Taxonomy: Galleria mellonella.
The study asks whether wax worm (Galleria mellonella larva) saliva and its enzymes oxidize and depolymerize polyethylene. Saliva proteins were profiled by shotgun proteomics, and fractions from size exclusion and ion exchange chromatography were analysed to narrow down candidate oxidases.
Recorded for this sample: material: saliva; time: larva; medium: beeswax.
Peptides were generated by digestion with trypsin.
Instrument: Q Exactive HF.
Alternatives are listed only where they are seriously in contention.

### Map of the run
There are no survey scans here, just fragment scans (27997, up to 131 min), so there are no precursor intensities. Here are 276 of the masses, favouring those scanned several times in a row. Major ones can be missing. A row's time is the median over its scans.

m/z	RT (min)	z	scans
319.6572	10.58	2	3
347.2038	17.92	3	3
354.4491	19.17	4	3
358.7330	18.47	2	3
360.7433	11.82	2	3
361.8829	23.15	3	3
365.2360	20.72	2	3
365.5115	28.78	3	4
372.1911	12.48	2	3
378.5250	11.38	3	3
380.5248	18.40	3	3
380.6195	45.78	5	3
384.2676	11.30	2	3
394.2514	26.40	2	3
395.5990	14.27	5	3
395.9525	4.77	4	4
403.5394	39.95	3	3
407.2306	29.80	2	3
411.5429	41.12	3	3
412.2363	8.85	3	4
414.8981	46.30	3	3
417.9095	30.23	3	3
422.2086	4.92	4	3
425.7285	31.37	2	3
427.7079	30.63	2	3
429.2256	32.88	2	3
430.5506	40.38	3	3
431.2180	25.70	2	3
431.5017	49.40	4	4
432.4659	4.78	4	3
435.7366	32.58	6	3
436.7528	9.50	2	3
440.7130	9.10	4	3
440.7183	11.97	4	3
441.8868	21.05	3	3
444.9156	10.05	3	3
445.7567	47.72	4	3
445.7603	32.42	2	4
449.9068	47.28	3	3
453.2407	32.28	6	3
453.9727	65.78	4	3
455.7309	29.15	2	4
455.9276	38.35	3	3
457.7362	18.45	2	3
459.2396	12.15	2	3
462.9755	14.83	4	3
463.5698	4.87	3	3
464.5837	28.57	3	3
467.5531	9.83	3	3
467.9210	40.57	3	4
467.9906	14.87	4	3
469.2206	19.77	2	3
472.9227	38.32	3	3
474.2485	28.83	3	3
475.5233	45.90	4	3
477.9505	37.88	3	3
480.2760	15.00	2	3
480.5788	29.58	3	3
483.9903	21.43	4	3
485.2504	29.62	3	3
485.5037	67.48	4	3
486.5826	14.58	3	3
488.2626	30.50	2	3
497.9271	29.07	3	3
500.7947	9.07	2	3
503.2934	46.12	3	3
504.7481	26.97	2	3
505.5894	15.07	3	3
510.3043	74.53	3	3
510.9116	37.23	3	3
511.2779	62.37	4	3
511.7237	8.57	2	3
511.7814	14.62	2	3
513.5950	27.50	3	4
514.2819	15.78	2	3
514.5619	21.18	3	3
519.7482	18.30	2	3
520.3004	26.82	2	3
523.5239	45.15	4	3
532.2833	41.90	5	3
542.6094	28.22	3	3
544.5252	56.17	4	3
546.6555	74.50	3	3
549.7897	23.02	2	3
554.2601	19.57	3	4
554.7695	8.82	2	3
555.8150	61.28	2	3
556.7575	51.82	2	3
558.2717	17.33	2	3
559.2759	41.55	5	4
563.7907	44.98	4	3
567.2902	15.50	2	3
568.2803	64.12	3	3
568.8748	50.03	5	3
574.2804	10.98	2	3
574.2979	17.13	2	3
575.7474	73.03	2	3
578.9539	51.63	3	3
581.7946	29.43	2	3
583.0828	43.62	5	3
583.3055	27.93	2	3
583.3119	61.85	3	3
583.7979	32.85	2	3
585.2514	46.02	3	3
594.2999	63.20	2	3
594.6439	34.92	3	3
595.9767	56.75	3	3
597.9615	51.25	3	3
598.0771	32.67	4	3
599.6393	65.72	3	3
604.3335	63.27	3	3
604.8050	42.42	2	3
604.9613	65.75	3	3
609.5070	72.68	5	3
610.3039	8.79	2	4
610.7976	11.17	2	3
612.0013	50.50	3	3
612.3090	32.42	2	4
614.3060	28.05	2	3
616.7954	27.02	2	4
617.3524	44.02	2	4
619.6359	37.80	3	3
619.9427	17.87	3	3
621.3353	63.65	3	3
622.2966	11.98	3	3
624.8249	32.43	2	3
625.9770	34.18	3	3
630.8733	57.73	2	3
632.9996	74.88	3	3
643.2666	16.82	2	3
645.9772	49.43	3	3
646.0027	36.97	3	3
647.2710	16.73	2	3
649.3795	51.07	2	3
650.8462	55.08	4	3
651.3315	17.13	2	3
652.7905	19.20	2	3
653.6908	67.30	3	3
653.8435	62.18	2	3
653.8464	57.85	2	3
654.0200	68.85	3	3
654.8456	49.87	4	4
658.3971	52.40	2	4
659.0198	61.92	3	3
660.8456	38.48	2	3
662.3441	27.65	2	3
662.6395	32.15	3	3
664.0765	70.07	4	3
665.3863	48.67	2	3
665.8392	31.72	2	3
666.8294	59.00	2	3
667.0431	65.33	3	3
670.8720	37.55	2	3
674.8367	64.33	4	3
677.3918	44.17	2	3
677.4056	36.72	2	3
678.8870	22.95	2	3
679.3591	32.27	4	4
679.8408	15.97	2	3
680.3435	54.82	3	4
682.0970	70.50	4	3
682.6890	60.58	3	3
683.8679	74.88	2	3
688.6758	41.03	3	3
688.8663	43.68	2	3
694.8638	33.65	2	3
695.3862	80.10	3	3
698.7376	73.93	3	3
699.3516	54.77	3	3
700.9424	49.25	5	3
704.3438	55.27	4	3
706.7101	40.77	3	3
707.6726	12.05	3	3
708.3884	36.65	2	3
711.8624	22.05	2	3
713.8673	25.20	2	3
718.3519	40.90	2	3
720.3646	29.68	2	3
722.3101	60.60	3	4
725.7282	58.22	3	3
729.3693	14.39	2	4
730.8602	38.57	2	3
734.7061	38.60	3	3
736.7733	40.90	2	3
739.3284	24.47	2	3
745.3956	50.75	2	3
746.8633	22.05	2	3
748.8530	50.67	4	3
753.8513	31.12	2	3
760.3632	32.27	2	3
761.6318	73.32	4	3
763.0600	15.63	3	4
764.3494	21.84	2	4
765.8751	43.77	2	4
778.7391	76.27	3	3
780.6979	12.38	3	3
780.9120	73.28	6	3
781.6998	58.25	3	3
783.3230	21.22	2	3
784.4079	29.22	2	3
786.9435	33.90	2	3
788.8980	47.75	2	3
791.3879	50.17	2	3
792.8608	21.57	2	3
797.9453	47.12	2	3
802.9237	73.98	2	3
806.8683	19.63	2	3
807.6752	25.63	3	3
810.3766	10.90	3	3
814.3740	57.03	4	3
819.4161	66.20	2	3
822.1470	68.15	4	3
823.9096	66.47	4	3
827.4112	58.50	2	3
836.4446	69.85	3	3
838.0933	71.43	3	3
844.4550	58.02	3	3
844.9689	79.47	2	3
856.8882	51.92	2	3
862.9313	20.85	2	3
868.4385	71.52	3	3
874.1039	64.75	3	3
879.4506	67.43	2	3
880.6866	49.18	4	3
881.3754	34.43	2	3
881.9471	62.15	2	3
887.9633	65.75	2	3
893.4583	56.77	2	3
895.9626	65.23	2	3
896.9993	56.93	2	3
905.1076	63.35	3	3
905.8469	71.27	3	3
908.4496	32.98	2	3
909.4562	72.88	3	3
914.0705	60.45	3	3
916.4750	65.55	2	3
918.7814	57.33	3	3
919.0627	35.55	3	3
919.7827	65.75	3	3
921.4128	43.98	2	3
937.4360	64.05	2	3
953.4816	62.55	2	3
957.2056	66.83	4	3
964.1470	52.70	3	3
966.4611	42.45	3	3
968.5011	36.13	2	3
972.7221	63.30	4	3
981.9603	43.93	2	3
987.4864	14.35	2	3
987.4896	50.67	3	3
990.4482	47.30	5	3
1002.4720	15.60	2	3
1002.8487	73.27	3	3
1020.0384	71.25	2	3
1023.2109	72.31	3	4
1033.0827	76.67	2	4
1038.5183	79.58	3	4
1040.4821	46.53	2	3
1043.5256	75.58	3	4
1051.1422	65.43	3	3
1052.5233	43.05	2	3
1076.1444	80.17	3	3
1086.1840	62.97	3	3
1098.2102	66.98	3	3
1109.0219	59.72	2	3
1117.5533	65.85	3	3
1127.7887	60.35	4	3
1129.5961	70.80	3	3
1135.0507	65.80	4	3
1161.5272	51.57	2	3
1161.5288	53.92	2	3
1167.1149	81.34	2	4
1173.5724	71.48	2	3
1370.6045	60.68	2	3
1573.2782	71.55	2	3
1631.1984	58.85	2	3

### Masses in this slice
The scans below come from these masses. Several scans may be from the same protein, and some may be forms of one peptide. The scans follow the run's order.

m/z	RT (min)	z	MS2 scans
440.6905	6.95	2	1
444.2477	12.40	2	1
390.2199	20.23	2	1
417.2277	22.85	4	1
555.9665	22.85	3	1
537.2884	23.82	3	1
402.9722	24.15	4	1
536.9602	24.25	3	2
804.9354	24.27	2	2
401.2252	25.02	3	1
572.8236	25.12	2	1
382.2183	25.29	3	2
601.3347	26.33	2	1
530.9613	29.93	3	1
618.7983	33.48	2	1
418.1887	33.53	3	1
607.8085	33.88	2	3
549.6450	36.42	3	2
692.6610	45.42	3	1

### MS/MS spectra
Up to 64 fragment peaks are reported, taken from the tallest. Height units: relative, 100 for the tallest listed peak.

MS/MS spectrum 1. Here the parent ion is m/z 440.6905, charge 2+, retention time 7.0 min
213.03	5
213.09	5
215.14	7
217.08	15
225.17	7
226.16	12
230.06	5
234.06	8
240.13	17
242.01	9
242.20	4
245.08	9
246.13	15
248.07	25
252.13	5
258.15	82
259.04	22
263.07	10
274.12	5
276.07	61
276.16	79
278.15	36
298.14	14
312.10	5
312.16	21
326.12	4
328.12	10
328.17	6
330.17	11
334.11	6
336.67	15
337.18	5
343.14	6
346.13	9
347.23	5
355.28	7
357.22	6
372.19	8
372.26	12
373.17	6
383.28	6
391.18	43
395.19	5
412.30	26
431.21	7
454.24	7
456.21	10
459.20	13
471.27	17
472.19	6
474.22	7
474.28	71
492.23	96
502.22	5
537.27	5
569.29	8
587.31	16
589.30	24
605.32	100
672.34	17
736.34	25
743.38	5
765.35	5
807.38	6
Proposed sequence: DC(+57.02)LTDEK 0.99
Labelled peaks: 215.14: internal LT | 217.08: internal TD | 245.08: internal DE | 246.13: internal C(+57.02)L-28 | 248.07: a2 | 258.15: y2-18 | 274.12: internal C(+57.02)L | 276.07: b2 | 276.16: y2 | 312.16: internal LTD-18 | 328.12: internal TDE-18 | 330.17: internal LTD | 346.13: internal TDE | 373.17: y3-18 | 391.18: y3 | 472.19: b4-18 | 474.22: y4-18 | 492.23: y4 | 587.31: y5-18 | 605.32: y5 | 765.35: y6
Likely co-fragmented peptide: AAM(+15.99)DPVMK (2+), giving 278.15: y2 | 474.28: y4 | 589.30: y5 | 736.34: y6 | 807.38: y7

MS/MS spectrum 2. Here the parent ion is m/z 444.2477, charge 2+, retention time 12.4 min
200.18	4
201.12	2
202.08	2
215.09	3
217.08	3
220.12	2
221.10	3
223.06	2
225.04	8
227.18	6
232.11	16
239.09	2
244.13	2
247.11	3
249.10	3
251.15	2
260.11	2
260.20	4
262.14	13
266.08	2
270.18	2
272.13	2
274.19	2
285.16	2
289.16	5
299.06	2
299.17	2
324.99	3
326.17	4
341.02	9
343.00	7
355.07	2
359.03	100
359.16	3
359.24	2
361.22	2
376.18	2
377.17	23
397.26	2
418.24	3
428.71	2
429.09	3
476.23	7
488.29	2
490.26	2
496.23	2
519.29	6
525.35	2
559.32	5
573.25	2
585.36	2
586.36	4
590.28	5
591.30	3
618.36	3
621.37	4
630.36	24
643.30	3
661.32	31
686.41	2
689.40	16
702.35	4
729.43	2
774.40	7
Proposed sequence: LIANVN(+0.98)DK 0.98
Labelled peaks: 227.18: b2 | 244.13: y2-18 | 262.14: y2 | 285.16: internal ANV | 299.17: internal IAN | 359.16: y3-18 | 377.17: y3 | 476.23: y4 | 573.25: y5-17 | 590.28: y5 | 643.30: y6-18 | 661.32: y6 | 774.40: y7

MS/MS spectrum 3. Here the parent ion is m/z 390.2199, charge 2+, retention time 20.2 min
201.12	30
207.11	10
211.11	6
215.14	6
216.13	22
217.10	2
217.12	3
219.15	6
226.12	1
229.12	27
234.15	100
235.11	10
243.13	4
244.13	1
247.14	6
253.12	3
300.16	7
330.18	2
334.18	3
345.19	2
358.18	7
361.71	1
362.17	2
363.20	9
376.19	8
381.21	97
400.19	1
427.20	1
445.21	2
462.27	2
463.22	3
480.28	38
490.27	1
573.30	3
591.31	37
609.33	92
Proposed sequence: GLEVFSK 0.99
Labelled peaks: 201.12: internal EV-28 | 207.11: internal FS-28 | 211.11: internal EV-18 | 215.14: internal LE-28 | 216.13: y2-18 | 217.10: internal FS-18 | 217.12: y2-17 | 219.15: internal VF-28 | 229.12: internal EV | 234.15: y2 | 235.11: internal FS | 243.13: internal LE | 247.14: internal VF | 300.16: b3 | 334.18: internal VFS | 358.18: internal EVF-18 | 361.71: y6^2+ | 363.20: y3-18 | 376.19: internal EVF | 381.21: y3 | 462.27: y4-18 | 463.22: internal EVFS | 480.28: y4 | 591.31: y5-18 | 609.33: y5

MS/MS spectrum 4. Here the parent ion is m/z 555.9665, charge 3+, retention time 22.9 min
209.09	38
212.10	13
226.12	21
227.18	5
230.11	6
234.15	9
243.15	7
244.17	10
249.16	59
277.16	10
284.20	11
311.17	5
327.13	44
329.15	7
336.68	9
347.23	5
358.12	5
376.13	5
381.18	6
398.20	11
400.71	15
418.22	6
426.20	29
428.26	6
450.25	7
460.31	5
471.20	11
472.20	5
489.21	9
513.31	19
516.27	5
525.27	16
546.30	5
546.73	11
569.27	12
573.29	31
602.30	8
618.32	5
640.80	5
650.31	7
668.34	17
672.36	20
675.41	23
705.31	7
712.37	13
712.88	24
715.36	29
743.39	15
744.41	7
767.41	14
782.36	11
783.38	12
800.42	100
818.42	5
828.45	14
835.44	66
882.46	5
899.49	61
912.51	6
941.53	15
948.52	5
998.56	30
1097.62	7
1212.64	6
Proposed sequence: NKPNDVVVGAVGH(+57.02)FR 0.70; alternatively other 0.30
Labelled peaks: 212.10: internal PN | 226.12: b2-17 | 243.15: b2 | 327.13: internal PND | 329.15: internal NDV | 336.68: y5^2+ | 400.71: y7^2+ | 426.20: internal PNDV | 450.25: y8^2+ | 516.27: y3 | 525.27: internal PNDVV | 569.27: b5 | 573.29: y4 | 668.34: b6 | 672.36: y5 | 712.37: y13^2+ | 743.39: y6 | 767.41: b7 | 783.38: y7-17 | 800.42: y7 | 882.46: y8-17 | 899.49: y8 | 998.56: y9 | 1097.62: y10 | 1212.64: y11

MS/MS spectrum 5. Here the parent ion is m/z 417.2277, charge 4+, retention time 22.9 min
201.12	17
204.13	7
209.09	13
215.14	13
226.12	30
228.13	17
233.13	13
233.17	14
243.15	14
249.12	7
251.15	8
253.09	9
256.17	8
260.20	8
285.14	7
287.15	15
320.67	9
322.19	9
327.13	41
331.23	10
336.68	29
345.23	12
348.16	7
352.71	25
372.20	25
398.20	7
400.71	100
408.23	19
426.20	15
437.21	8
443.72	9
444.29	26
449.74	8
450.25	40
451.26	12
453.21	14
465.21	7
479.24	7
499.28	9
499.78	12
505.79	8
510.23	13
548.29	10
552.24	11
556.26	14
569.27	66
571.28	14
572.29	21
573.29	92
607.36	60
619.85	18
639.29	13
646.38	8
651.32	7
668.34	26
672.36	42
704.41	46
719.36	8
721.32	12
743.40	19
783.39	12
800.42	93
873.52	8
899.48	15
Proposed sequence: NKPNDVVVGAVGH(+57.02)FR 0.75; alternatively other 0.25
Labelled peaks: 226.12: b2-17 | 228.13: internal VGA | 243.15: b2 | 256.17: internal VVG | 285.14: b5^2+ | 287.15: y4^2+ | 322.19: y2 | 327.13: internal PND | 336.68: y5^2+ | 372.20: y6^2+ | 400.71: y7^2+ | 426.20: internal PNDV | 437.21: b4-17 | 450.25: y8^2+ | 499.78: y9^2+ | 552.24: b5-17 | 556.26: y4-17 | 569.27: b5 | 573.29: y4 | 651.32: b6-17 | 668.34: b6 | 672.36: y5 | 743.40: y6 | 783.39: y7-17 | 800.42: y7 | 899.48: y8

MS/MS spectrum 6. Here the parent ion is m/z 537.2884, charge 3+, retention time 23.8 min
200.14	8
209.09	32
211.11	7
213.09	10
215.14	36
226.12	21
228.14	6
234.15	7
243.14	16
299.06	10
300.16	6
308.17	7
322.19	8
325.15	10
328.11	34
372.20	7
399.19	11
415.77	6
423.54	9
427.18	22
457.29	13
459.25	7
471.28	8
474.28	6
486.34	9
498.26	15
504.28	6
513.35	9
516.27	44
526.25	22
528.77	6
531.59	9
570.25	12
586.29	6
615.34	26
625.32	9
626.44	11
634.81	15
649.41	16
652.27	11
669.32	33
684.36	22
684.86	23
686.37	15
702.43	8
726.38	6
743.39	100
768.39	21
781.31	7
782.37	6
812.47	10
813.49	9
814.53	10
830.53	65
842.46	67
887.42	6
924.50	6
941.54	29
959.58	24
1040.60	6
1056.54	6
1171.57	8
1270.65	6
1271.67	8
Proposed sequence: NKPN(+0.98)DVVVGAVGHFR 0.95
Labelled peaks: 213.09: internal PN(+0.98) | 226.12: b2-17 | 228.14: internal VGA | 308.17: y5^2+ | 322.19: y2 | 328.11: internal PN(+0.98)D | 372.20: y7^2+ | 427.18: internal PN(+0.98)DV | 459.25: y3 | 498.26: b10^2+ | 516.27: y4 | 526.25: internal PN(+0.98)DVV | 570.25: b5 | 615.34: y5 | 625.32: internal PN(+0.98)DVVV | 669.32: b6 | 684.36: y13^2+ | 684.86: y13^2+ 13C | 686.37: y6 | 726.38: y7-17 | 743.39: y7 | 768.39: b7 | 842.46: y8 | 941.54: y9 | 1040.60: y10 | 1270.65: y12

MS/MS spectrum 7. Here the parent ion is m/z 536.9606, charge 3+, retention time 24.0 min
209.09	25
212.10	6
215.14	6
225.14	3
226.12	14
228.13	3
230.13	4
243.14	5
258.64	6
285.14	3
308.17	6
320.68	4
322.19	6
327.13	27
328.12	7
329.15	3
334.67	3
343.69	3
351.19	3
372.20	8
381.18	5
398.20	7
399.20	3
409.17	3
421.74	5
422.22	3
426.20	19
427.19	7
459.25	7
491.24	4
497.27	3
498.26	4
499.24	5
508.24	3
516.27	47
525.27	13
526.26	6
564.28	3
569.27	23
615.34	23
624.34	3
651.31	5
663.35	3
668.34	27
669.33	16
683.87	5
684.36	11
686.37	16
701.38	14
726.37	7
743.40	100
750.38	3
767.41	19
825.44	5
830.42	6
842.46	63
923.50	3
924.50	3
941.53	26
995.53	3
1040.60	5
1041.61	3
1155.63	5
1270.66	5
Compared with scan 6, the neutral mass is about 0.98 Da lighter. Shared peaks include that scan's y5, y5^2+, y6, y7, y7^2+, y8, y9 and y10. Moved by the same mass, divided by the ion's charge: scan 6's b5 to 569.27, b6 to 668.34, b7 to 767.41, y13^2+ to 683.87.
Proposed sequence: NKPNDVVVGAVGHFR 0.99
Labelled peaks: 212.10: internal PN | 225.14: b2-18 | 226.12: b2-17 | 228.13: internal VGA | 230.13: y3^2+ | 243.14: b2 | 258.64: y4^2+ | 285.14: b5^2+ | 308.17: y5^2+ | 322.19: y2 | 327.13: internal PND | 329.15: internal NDV | 334.67: b6^2+ | 343.69: y6^2+ | 372.20: y7^2+ | 421.74: y8^2+ | 426.20: internal PNDV | 459.25: y3 | 498.26: y4-18 | 499.24: y4-17 | 516.27: y4 | 525.27: internal PNDVV | 569.27: b5 | 615.34: y5 | 624.34: internal PNDVVV | 651.31: b6-17 | 668.34: b6 | 683.87: y13^2+ | 686.37: y6 | 726.37: y7-17 | 743.40: y7 | 750.38: b7-17 | 767.41: b7 | 825.44: y8-17 | 842.46: y8 | 923.50: b9 | 924.50: y9-17 | 941.53: y9 | 1040.60: y10 | 1155.63: y11 | 1270.66: b13-17

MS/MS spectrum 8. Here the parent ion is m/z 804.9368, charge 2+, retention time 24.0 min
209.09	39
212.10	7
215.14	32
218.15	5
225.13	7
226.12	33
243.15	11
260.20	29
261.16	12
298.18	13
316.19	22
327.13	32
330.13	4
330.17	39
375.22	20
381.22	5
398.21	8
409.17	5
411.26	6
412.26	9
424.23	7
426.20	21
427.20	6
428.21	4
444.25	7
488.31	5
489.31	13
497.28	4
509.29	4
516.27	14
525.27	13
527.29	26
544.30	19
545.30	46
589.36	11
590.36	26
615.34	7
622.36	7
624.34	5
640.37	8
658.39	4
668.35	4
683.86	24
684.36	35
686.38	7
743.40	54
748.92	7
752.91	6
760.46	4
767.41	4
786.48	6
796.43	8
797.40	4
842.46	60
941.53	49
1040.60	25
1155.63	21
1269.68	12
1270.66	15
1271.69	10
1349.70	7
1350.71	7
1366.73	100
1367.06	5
The same neutral mass as scan 7, at another charge and at about the same time. Recurring here: scan 7's y5, y6, y7, y8, y9, y10, y11 and y13^2+.
Proposed sequence: NKPNDVVVGAVGHFR 0.99
Labelled peaks: 212.10: internal PN | 225.13: b2-18 | 226.12: b2-17 | 243.15: b2 | 327.13: internal PND | 426.20: internal PNDV | 516.27: y4 | 525.27: internal PNDVV | 615.34: y5 | 668.35: b6 | 683.86: y13^2+ | 684.36: y13^2+ 13C | 686.38: y6 | 743.40: y7 | 767.41: b7 | 796.43: precursor-17^2+ | 842.46: y8 | 941.53: y9 | 1040.60: y10 | 1155.63: y11 | 1269.68: y12 | 1270.66: b13-17 | 1349.70: y13-17 | 1350.71: y13-17 13C | 1366.73: y13

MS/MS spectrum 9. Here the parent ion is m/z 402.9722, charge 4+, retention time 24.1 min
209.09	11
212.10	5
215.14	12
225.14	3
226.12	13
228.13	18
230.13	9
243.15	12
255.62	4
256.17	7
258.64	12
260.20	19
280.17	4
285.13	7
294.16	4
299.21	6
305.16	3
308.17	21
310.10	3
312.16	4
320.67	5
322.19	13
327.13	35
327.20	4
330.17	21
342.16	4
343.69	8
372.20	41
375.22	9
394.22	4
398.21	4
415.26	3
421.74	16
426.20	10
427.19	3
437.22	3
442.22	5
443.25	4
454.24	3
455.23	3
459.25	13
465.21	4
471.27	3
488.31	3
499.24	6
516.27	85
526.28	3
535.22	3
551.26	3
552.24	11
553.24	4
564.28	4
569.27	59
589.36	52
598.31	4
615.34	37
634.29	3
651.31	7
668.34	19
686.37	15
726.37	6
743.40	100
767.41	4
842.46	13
The same neutral mass as scan 7, in a different charge state and at about the same time. The peaks in common include scan 7's y5, y5^2+, y6, y6^2+, y7, y7^2+, y8 and y8^2+.
Proposed sequence: NKPNDVVVGAVGHFR 0.99
Labelled peaks: 212.10: internal PN | 225.14: b2-18 | 226.12: b2-17 | 228.13: internal VGA | 230.13: y3^2+ | 243.15: b2 | 256.17: internal VVG | 258.64: y4^2+ | 285.13: b5^2+ | 294.16: internal VGH | 305.16: y2-17 | 308.17: y5^2+ | 322.19: y2 | 327.13: internal PND | 327.20: internal VVGA | 342.16: internal GHF | 343.69: y6^2+ | 372.20: y7^2+ | 421.74: y8^2+ | 426.20: internal PNDV | 437.22: b4-17 | 442.22: y3-17 | 454.24: b4 | 455.23: internal KPND | 459.25: y3 | 471.27: y9^2+ | 499.24: y4-17 | 516.27: y4 | 551.26: b5-18 | 552.24: b5-17 | 569.27: b5 | 598.31: y5-17 | 615.34: y5 | 651.31: b6-17 | 668.34: b6 | 686.37: y6 | 726.37: y7-17 | 743.40: y7 | 842.46: y8

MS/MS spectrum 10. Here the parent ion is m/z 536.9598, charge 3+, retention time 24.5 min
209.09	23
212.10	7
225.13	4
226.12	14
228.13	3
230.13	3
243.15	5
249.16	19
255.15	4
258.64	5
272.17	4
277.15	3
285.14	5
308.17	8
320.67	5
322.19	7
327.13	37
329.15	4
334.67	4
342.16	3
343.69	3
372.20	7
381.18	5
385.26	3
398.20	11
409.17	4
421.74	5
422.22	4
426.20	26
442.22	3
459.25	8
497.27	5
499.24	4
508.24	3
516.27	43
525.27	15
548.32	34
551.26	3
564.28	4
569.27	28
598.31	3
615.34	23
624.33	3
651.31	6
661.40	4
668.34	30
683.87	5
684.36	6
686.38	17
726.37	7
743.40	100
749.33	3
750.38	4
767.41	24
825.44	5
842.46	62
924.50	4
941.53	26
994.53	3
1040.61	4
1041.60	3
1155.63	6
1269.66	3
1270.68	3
Same neutral mass as scan 8, in a different charge state. The peaks in common include that scan's y5, y6, y7, y8, y9, y10, y11 and y13^2+.
Proposed sequence: NKPNDVVVGAVGHFR 0.99
Labelled peaks: 212.10: internal PN | 225.13: b2-18 | 226.12: b2-17 | 228.13: internal VGA | 230.13: y3^2+ | 243.15: b2 | 258.64: y4^2+ | 285.14: b5^2+ | 308.17: y5^2+ | 322.19: y2 | 327.13: internal PND | 329.15: internal NDV | 334.67: b6^2+ | 342.16: internal GHF | 343.69: y6^2+ | 372.20: y7^2+ | 421.74: y8^2+ | 426.20: internal PNDV | 442.22: y3-17 | 459.25: y3 | 499.24: y4-17 | 516.27: y4 | 525.27: internal PNDVV | 551.26: b5-18 | 569.27: b5 | 598.31: y5-17 | 615.34: y5 | 624.33: internal PNDVVV | 651.31: b6-17 | 668.34: b6 | 683.87: y13^2+ | 684.36: y13^2+ 13C | 686.38: y6 | 726.37: y7-17 | 743.40: y7 | 750.38: b7-17 | 767.41: b7 | 825.44: y8-17 | 842.46: y8 | 924.50: y9-17 | 941.53: y9 | 994.53: b10 | 1040.61: y10 | 1155.63: y11

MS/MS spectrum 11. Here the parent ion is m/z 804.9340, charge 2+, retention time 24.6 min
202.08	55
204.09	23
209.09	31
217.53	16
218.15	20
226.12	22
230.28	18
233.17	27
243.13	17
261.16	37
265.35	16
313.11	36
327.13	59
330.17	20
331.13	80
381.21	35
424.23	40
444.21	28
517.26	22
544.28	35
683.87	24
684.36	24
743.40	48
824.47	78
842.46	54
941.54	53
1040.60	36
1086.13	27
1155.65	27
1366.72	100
The same neutral mass as scan 10, in a different charge state and at about the same time. Recurring here: scan 10's y7, y8, y9, y10 and y13^2+.
Proposed sequence: NKPNDVVVGAVGHFR 0.90
Labelled peaks: 226.12: b2-17 | 327.13: internal PND | 683.87: y13^2+ | 743.40: y7 | 842.46: y8 | 941.54: y9 | 1040.60: y10 | 1366.72: y13

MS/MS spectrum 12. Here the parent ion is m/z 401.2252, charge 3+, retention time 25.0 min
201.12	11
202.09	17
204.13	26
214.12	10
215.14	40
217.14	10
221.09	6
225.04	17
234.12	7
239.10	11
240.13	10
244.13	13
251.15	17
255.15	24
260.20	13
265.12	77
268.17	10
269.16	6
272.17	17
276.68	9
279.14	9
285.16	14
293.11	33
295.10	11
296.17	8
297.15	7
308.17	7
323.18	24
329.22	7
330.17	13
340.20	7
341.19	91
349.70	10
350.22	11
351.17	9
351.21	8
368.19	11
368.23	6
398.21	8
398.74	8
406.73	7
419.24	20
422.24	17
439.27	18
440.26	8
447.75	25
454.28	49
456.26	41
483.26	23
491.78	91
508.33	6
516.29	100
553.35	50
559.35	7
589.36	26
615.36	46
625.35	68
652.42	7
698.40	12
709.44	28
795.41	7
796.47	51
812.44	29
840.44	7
Proposed sequence: YELSGVVLHK(+57.02) 0.50; alternatively YELSGVVLH(+57.02)K 0.25; alternatively other 0.25
Labelled peaks under the best match: 204.13: y1 | 244.13: internal SGV | 265.12: a2 | 293.11: b2 | 323.18: y2-18 | 330.17: internal ELS | 341.19: y2 | 350.22: internal VLH | 398.74: y7^2+ | 454.28: y3 | 553.35: y4 | 652.42: y5 | 709.44: y6 | 796.47: y7

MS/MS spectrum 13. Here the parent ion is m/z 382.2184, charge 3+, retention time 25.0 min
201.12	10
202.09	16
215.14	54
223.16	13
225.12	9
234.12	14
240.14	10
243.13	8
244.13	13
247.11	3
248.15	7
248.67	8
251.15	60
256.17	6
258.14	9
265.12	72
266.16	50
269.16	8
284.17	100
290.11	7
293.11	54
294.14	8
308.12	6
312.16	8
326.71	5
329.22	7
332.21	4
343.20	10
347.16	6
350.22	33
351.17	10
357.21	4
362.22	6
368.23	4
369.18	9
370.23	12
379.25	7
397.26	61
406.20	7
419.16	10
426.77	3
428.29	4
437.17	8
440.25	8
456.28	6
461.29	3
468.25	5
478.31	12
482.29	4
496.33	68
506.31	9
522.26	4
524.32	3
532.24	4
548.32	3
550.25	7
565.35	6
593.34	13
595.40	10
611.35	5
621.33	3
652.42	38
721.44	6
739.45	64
Proposed sequence: YELSGVVLHK 0.99
Labelled peaks: 201.12: internal LS | 215.14: internal EL-28 | 223.16: internal LH-28 | 225.12: internal EL-18 | 240.14: internal LSG-18 | 243.13: internal EL | 244.13: internal SGV | 248.67: y4^2+ | 251.15: internal LH | 256.17: internal GVV | 258.14: internal LSG | 265.12: a2 | 266.16: y2-18 | 284.17: y2 | 293.11: b2 | 326.71: y6^2+ | 343.20: internal SGVV | 350.22: internal VLH | 357.21: internal LSGV | 370.23: y7^2+ | 379.25: y3-18 | 397.26: y3 | 406.20: b3 | 426.77: y8^2+ | 478.31: y4-18 | 482.29: y9-18^2+ | 496.33: y4 | 522.26: a5 | 532.24: b5-18 | 550.25: b5 | 595.40: y5 | 652.42: y6 | 721.44: y7-18 | 739.45: y7

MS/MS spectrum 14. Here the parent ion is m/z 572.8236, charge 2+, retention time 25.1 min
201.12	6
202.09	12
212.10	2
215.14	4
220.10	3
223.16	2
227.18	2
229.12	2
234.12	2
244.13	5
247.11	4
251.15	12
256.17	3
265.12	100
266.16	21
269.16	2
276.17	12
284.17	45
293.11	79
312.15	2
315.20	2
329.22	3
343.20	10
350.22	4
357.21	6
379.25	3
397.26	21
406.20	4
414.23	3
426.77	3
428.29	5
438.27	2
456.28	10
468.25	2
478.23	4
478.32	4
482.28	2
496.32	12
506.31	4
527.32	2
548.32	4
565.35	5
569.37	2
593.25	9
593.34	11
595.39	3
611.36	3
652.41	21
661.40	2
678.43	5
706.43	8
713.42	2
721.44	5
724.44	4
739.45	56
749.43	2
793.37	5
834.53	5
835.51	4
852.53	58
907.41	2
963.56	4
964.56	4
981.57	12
Same neutral mass as scan 13, in a different charge state and at about the same time. Shared peaks include that scan's b3, y2, y3, y4, y5, y6, y7 and y8^2+.
Proposed sequence: YELSGVVLHK 0.99
Labelled peaks: 201.12: internal LS | 223.16: internal LH-28 | 244.13: internal SGV | 251.15: internal LH | 256.17: internal GVV | 265.12: a2 | 266.16: y2-18 | 284.17: y2 | 293.11: b2 | 343.20: internal SGVV | 350.22: internal VLH | 357.21: internal LSGV | 379.25: y3-18 | 397.26: y3 | 406.20: b3 | 426.77: y8^2+ | 478.32: y4-18 | 482.28: y9-18^2+ | 496.32: y4 | 595.39: y5 | 652.41: y6 | 721.44: y7-18 | 739.45: y7 | 834.53: y8-18 | 852.53: y8 | 963.56: y9-18 | 964.56: y9-18 13C | 981.57: y9

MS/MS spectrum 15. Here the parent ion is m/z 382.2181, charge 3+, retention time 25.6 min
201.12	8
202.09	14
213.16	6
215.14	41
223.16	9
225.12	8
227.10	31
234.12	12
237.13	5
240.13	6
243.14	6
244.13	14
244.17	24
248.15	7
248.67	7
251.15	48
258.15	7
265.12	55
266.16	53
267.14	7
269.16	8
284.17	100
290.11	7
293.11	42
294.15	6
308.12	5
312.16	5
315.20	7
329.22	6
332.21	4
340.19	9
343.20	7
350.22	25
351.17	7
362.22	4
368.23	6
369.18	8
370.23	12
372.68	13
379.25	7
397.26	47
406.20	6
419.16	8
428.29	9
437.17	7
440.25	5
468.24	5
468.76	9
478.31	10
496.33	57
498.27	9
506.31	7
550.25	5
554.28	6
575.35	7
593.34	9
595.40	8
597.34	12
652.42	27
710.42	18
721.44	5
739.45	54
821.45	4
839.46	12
The same neutral mass as scan 14, in a different charge state and at about the same time. Shared peaks include that scan's b2, b3, y2, y3, y4, y6 and y7.
Proposed sequence: YELSGVVLHK 0.99
Labelled peaks: 201.12: internal LS | 213.16: internal VL | 215.14: internal EL-28 | 223.16: internal LH-28 | 225.12: internal EL-18 | 240.13: internal LSG-18 | 243.14: internal EL | 244.13: internal SGV | 248.67: y4^2+ | 251.15: internal LH | 258.15: internal LSG | 265.12: a2 | 266.16: y2-18 | 267.14: y2-17 | 284.17: y2 | 293.11: b2 | 343.20: internal SGVV | 350.22: internal VLH | 370.23: y7^2+ | 379.25: y3-18 | 397.26: y3 | 406.20: b3 | 478.31: y4-18 | 496.33: y4 | 550.25: b5 | 652.42: y6 | 721.44: y7-18 | 739.45: y7

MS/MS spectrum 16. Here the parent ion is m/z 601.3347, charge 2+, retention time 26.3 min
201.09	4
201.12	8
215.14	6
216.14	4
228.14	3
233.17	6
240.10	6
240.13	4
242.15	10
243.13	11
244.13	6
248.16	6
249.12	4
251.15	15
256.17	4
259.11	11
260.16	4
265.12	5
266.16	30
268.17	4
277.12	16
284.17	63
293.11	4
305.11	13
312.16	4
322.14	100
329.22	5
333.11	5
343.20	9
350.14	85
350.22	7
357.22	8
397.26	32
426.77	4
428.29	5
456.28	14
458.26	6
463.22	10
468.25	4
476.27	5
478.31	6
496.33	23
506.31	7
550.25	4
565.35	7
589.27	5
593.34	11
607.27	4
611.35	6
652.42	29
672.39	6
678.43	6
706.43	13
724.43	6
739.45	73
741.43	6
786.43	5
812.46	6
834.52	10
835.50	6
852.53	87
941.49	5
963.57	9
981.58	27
Against scan 13, this peptide measures about 57.02 Da heavier. Shared peaks include scan 13's y2, y3, y4, y6, y7 and y8^2+. Shifted by that mass: that scan's b2 to 350.14, b3 to 463.22, b5 to 607.27.
Proposed sequence: (+57.02)-YELSGVVLHK 0.85; alternatively other 0.15
Labelled peaks: 201.12: internal LS | 215.14: internal EL-28 | 243.13: internal EL | 244.13: internal SGV | 251.15: internal LH | 256.17: internal GVV | 266.16: y2-18 | 284.17: y2 | 322.14: a2 | 343.20: internal SGVV | 350.14: b2 | 350.22: internal VLH | 357.22: internal LSGV | 397.26: y3 | 426.77: y8^2+ | 463.22: b3 | 478.31: y4-18 | 496.33: y4 | 550.25: b4 | 589.27: b5-18 | 607.27: b5 | 652.42: y6 | 739.45: y7 | 834.52: y8-18 | 835.50: y8-17 | 852.53: y8 | 963.57: y9-18 | 981.58: y9

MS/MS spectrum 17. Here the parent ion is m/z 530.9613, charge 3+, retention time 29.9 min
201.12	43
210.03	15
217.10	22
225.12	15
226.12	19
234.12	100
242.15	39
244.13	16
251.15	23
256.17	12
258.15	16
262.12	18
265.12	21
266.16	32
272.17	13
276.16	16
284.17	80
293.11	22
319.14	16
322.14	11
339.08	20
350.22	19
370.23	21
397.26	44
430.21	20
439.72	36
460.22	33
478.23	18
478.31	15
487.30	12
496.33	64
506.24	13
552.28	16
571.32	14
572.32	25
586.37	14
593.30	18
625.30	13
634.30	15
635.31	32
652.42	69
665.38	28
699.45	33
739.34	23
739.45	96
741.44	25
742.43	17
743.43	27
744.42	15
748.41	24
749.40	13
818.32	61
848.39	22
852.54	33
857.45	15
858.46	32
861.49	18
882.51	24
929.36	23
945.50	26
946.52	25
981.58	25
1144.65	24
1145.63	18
Against scan 16, the neutral mass is about 389.21 Da heavier. Shared peaks include scan 16's y2, y3, y4, y6, y7, y8 and y9. Shifted by that mass: scan 16's b2 to 739.34 (b6 here).
Proposed sequence: NFGKYELSGVVLHK 0.99
Labelled peaks: 226.12: internal SGV-18 | 234.12: a2 | 244.13: internal SGV | 256.17: internal GVV | 258.15: internal LSG | 262.12: b2 | 266.16: y2-18 | 284.17: y2 | 319.14: b3 | 350.22: internal VLH | 370.23: y7^2+ | 397.26: y3 | 430.21: b4-17 | 478.23: internal GKYE | 478.31: y4-18 | 496.33: y4 | 652.42: y6 | 665.38: y12^2+ | 739.34: b6 | 739.45: y7 | 852.54: y8 | 981.58: y9 | 1144.65: y10

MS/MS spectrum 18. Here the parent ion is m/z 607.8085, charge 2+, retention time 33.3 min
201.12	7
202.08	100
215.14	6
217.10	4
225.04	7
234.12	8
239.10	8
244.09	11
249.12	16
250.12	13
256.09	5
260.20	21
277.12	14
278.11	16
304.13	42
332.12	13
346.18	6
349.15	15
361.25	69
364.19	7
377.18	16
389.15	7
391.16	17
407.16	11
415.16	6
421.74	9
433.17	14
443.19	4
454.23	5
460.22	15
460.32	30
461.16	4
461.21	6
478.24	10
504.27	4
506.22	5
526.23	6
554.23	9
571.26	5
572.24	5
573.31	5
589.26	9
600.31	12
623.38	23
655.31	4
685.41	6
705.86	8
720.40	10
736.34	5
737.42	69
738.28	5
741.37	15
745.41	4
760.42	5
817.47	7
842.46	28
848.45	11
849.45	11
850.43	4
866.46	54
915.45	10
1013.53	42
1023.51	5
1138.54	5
Proposed sequence: SNFENYVTIK 0.99
Labelled peaks: 201.12: internal VT | 202.08: b2 | 215.14: internal TI | 244.09: internal EN | 249.12: internal FE-28 | 250.12: internal NY-28 | 260.20: y2 | 277.12: internal FE | 278.11: internal NY | 332.12: b3-17 | 346.18: internal YVT-18 | 349.15: b3 | 361.25: y3 | 364.19: internal YVT | 377.18: internal NYV | 389.15: internal ENY-18 | 391.16: internal NFE | 407.16: internal ENY | 460.32: y4 | 506.22: internal ENYV | 554.23: internal FENY | 623.38: y5 | 720.40: y6-17 | 737.42: y6 | 738.28: b6-17 | 848.45: y7-18 | 866.46: y7 | 1013.53: y8

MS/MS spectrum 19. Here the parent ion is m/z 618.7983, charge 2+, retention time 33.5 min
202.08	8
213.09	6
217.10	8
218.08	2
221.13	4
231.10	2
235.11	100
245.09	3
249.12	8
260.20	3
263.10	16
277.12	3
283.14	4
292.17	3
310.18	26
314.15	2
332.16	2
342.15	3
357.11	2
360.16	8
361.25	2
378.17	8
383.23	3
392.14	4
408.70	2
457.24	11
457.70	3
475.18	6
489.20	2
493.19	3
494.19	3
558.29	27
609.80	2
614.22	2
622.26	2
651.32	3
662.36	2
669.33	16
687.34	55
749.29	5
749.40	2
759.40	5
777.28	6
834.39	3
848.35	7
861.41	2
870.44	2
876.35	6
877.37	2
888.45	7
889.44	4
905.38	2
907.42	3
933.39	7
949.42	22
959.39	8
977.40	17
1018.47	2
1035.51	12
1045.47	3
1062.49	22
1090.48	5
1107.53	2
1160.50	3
Relative to scan 18, the neutral mass is about 21.98 Da heavier. The peaks in common include scan 18's b2, y2 and y3. Moved by the same mass: scan 18's y7 to 888.45, y8 to 1035.51.
Proposed sequence: SNFENYVTIK, carrying a sodium ion in place of a proton (+21.982 Da) at an undetermined site 0.90
Labelled peaks: 202.08: b2 | 260.20: y2 | 361.25: y3 | 609.80: precursor-18^2+ | 614.22: b5 | 749.29: a6 | 777.28: b6 | 848.35: a7 | 870.44: y7-18 | 876.35: b7 | 888.45: y7 | 959.39: b8-18 | 977.40: b8 | 1035.51: y8 | 1062.49: a9 | 1090.48: b9

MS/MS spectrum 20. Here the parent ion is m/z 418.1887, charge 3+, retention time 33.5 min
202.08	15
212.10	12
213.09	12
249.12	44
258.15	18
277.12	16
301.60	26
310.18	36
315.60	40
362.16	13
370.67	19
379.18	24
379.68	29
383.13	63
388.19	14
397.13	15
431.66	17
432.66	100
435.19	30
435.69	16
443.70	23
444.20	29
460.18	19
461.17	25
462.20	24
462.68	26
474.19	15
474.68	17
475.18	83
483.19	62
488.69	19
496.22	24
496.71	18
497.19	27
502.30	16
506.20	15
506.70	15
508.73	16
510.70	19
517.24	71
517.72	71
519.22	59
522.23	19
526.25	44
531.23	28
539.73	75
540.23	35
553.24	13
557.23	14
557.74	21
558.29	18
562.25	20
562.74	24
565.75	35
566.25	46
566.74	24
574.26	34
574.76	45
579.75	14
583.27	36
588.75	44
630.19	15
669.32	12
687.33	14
Proposed sequence: not identified

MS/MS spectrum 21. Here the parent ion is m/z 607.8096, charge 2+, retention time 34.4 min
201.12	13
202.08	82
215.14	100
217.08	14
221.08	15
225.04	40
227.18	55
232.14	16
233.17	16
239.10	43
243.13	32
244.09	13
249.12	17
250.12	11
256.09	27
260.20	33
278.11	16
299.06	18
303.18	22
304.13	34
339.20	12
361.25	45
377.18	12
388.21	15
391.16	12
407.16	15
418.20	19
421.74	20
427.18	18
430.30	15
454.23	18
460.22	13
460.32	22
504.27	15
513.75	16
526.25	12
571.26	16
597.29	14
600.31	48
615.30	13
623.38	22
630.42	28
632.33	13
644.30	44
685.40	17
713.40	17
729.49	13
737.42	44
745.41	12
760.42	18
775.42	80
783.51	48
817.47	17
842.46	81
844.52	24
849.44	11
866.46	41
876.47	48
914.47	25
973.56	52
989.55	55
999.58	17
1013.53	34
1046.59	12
Same precursor as scan 18. The peaks in common include that scan's b2, y2, y3, y4, y5, y6, y7 and y8.
Proposed sequence: SNFENYVTIK 0.99
Labelled peaks: 202.08: b2 | 260.20: y2 | 361.25: y3 | 460.32: y4 | 623.38: y5 | 737.42: y6 | 849.44: y7-17 | 866.46: y7 | 1013.53: y8

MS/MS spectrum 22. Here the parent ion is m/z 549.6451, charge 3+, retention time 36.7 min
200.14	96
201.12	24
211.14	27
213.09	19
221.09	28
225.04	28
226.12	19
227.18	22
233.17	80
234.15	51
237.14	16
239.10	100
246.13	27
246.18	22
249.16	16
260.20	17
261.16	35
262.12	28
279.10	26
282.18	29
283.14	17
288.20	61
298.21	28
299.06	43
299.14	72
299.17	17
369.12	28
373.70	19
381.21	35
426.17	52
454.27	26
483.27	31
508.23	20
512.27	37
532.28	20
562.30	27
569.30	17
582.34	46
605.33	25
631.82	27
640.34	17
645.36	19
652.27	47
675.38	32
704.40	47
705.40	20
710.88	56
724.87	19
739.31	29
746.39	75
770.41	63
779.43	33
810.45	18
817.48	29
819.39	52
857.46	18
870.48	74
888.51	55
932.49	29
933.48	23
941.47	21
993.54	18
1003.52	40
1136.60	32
Proposed sequence: LIANVNDKGLEVFSK 0.90
Labelled peaks: 227.18: b2 | 234.15: y2 | 298.21: b3 | 381.21: y3 | 704.40: y6-18 | 710.88: y13^2+ | 779.43: y7 | 1136.60: y10

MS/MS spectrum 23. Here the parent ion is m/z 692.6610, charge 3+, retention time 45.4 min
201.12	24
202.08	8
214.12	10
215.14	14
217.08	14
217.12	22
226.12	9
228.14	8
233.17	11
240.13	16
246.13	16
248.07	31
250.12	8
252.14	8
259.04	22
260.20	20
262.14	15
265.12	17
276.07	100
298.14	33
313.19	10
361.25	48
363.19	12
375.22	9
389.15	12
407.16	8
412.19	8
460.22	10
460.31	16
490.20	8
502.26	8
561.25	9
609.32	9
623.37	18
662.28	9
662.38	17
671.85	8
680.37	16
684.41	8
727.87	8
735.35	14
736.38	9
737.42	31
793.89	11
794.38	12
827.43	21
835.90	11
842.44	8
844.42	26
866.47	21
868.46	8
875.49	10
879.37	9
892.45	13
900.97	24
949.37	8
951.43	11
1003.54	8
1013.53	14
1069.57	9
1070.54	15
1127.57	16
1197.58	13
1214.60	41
Compared with scan 21, this peptide measures about 861.36 Da heavier. Shared peaks include scan 21's y2, y3, y4, y5, y6, y7 and y8.
Proposed sequence: DC(+57.02)LTDEKSNFENYVTIK 0.99
Labelled peaks: 201.12: internal VT | 202.08: internal SN | 215.14: internal LT | 217.08: internal TD | 248.07: a2 | 260.20: y2 | 276.07: b2 | 361.25: y3 | 389.15: b3 | 460.31: y4 | 490.20: b4 | 623.37: y5 | 671.85: y11^2+ | 727.87: y12-17^2+ | 736.38: y12^2+ | 737.42: y6 | 793.89: y13^2+ | 794.38: y13^2+ 13C | 835.90: y14-17^2+ | 844.42: y14^2+ | 866.47: y7 | 892.45: y15-17^2+ | 900.97: y15^2+ | 1013.53: y8 | 1127.57: y9 | 1197.58: y10-17 | 1214.60: y10

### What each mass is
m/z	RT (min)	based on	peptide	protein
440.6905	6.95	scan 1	DC(+57.02)LTDEK	Apolipophorin isoform X1 (A0A6J1X726)
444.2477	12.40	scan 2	LIANVN(+0.98)DK	Apolipophorin isoform X1 (A0A6J1X726)
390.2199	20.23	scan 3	GLEVFSK	Apolipophorin isoform X1 (A0A6J1X726)
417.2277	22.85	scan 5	NKPNDVVVGAVGH(+57.02)FR (uncertain)	Apolipophorin isoform X1 (A0A6J1X726), if the peptide is right
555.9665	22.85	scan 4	NKPNDVVVGAVGH(+57.02)FR (uncertain)	Apolipophorin isoform X1 (A0A6J1X726), if the peptide is right
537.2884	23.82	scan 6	NKPN(+0.98)DVVVGAVGHFR	Apolipophorin isoform X1 (A0A6J1X726)
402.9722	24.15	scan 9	NKPNDVVVGAVGHFR	Apolipophorin isoform X1 (A0A6J1X726)
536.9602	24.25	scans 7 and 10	NKPNDVVVGAVGHFR	Apolipophorin isoform X1 (A0A6J1X726)
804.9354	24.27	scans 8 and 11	NKPNDVVVGAVGHFR	Apolipophorin isoform X1 (A0A6J1X726)
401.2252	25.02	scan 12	YELSGVVLHK(+57.02) (only a guess)	Apolipophorin isoform X1 (A0A6J1X726), if the peptide is right
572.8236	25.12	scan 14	YELSGVVLHK	Apolipophorin isoform X1 (A0A6J1X726)
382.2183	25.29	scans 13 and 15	YELSGVVLHK	Apolipophorin isoform X1 (A0A6J1X726)
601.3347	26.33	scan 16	(+57.02)-YELSGVVLHK	Apolipophorin isoform X1 (A0A6J1X726)
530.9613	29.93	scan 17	NFGKYELSGVVLHK	Apolipophorin isoform X1 (A0A6J1X726)
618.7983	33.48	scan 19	SNFENYVTIK and a sodium ion in place of a proton (+21.982 Da), position not fixed by the fragments	Apolipophorin isoform X1 (A0A6J1X726)
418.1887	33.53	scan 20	unassigned	-
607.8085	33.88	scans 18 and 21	SNFENYVTIK	Apolipophorin isoform X1 (A0A6J1X726)
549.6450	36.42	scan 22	LIANVNDKGLEVFSK	Apolipophorin isoform X1 (A0A6J1X726)
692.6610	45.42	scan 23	DC(+57.02)LTDEKSNFENYVTIK	Apolipophorin isoform X1 (A0A6J1X726)

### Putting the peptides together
- Scans 1, 2, 3, 6, 7, 8, 9, 10, 11, 13, 14, 15, 16, 17, 18, 19, 21, 22 and 23: 9 peptides of Apolipophorin isoform X1 (LOC113521068, A0A6J1X726). These scans cover residues 1307-1321 and 1323-1368 of its 3305 residues. Scans 4, 5 and 12 may belong here too.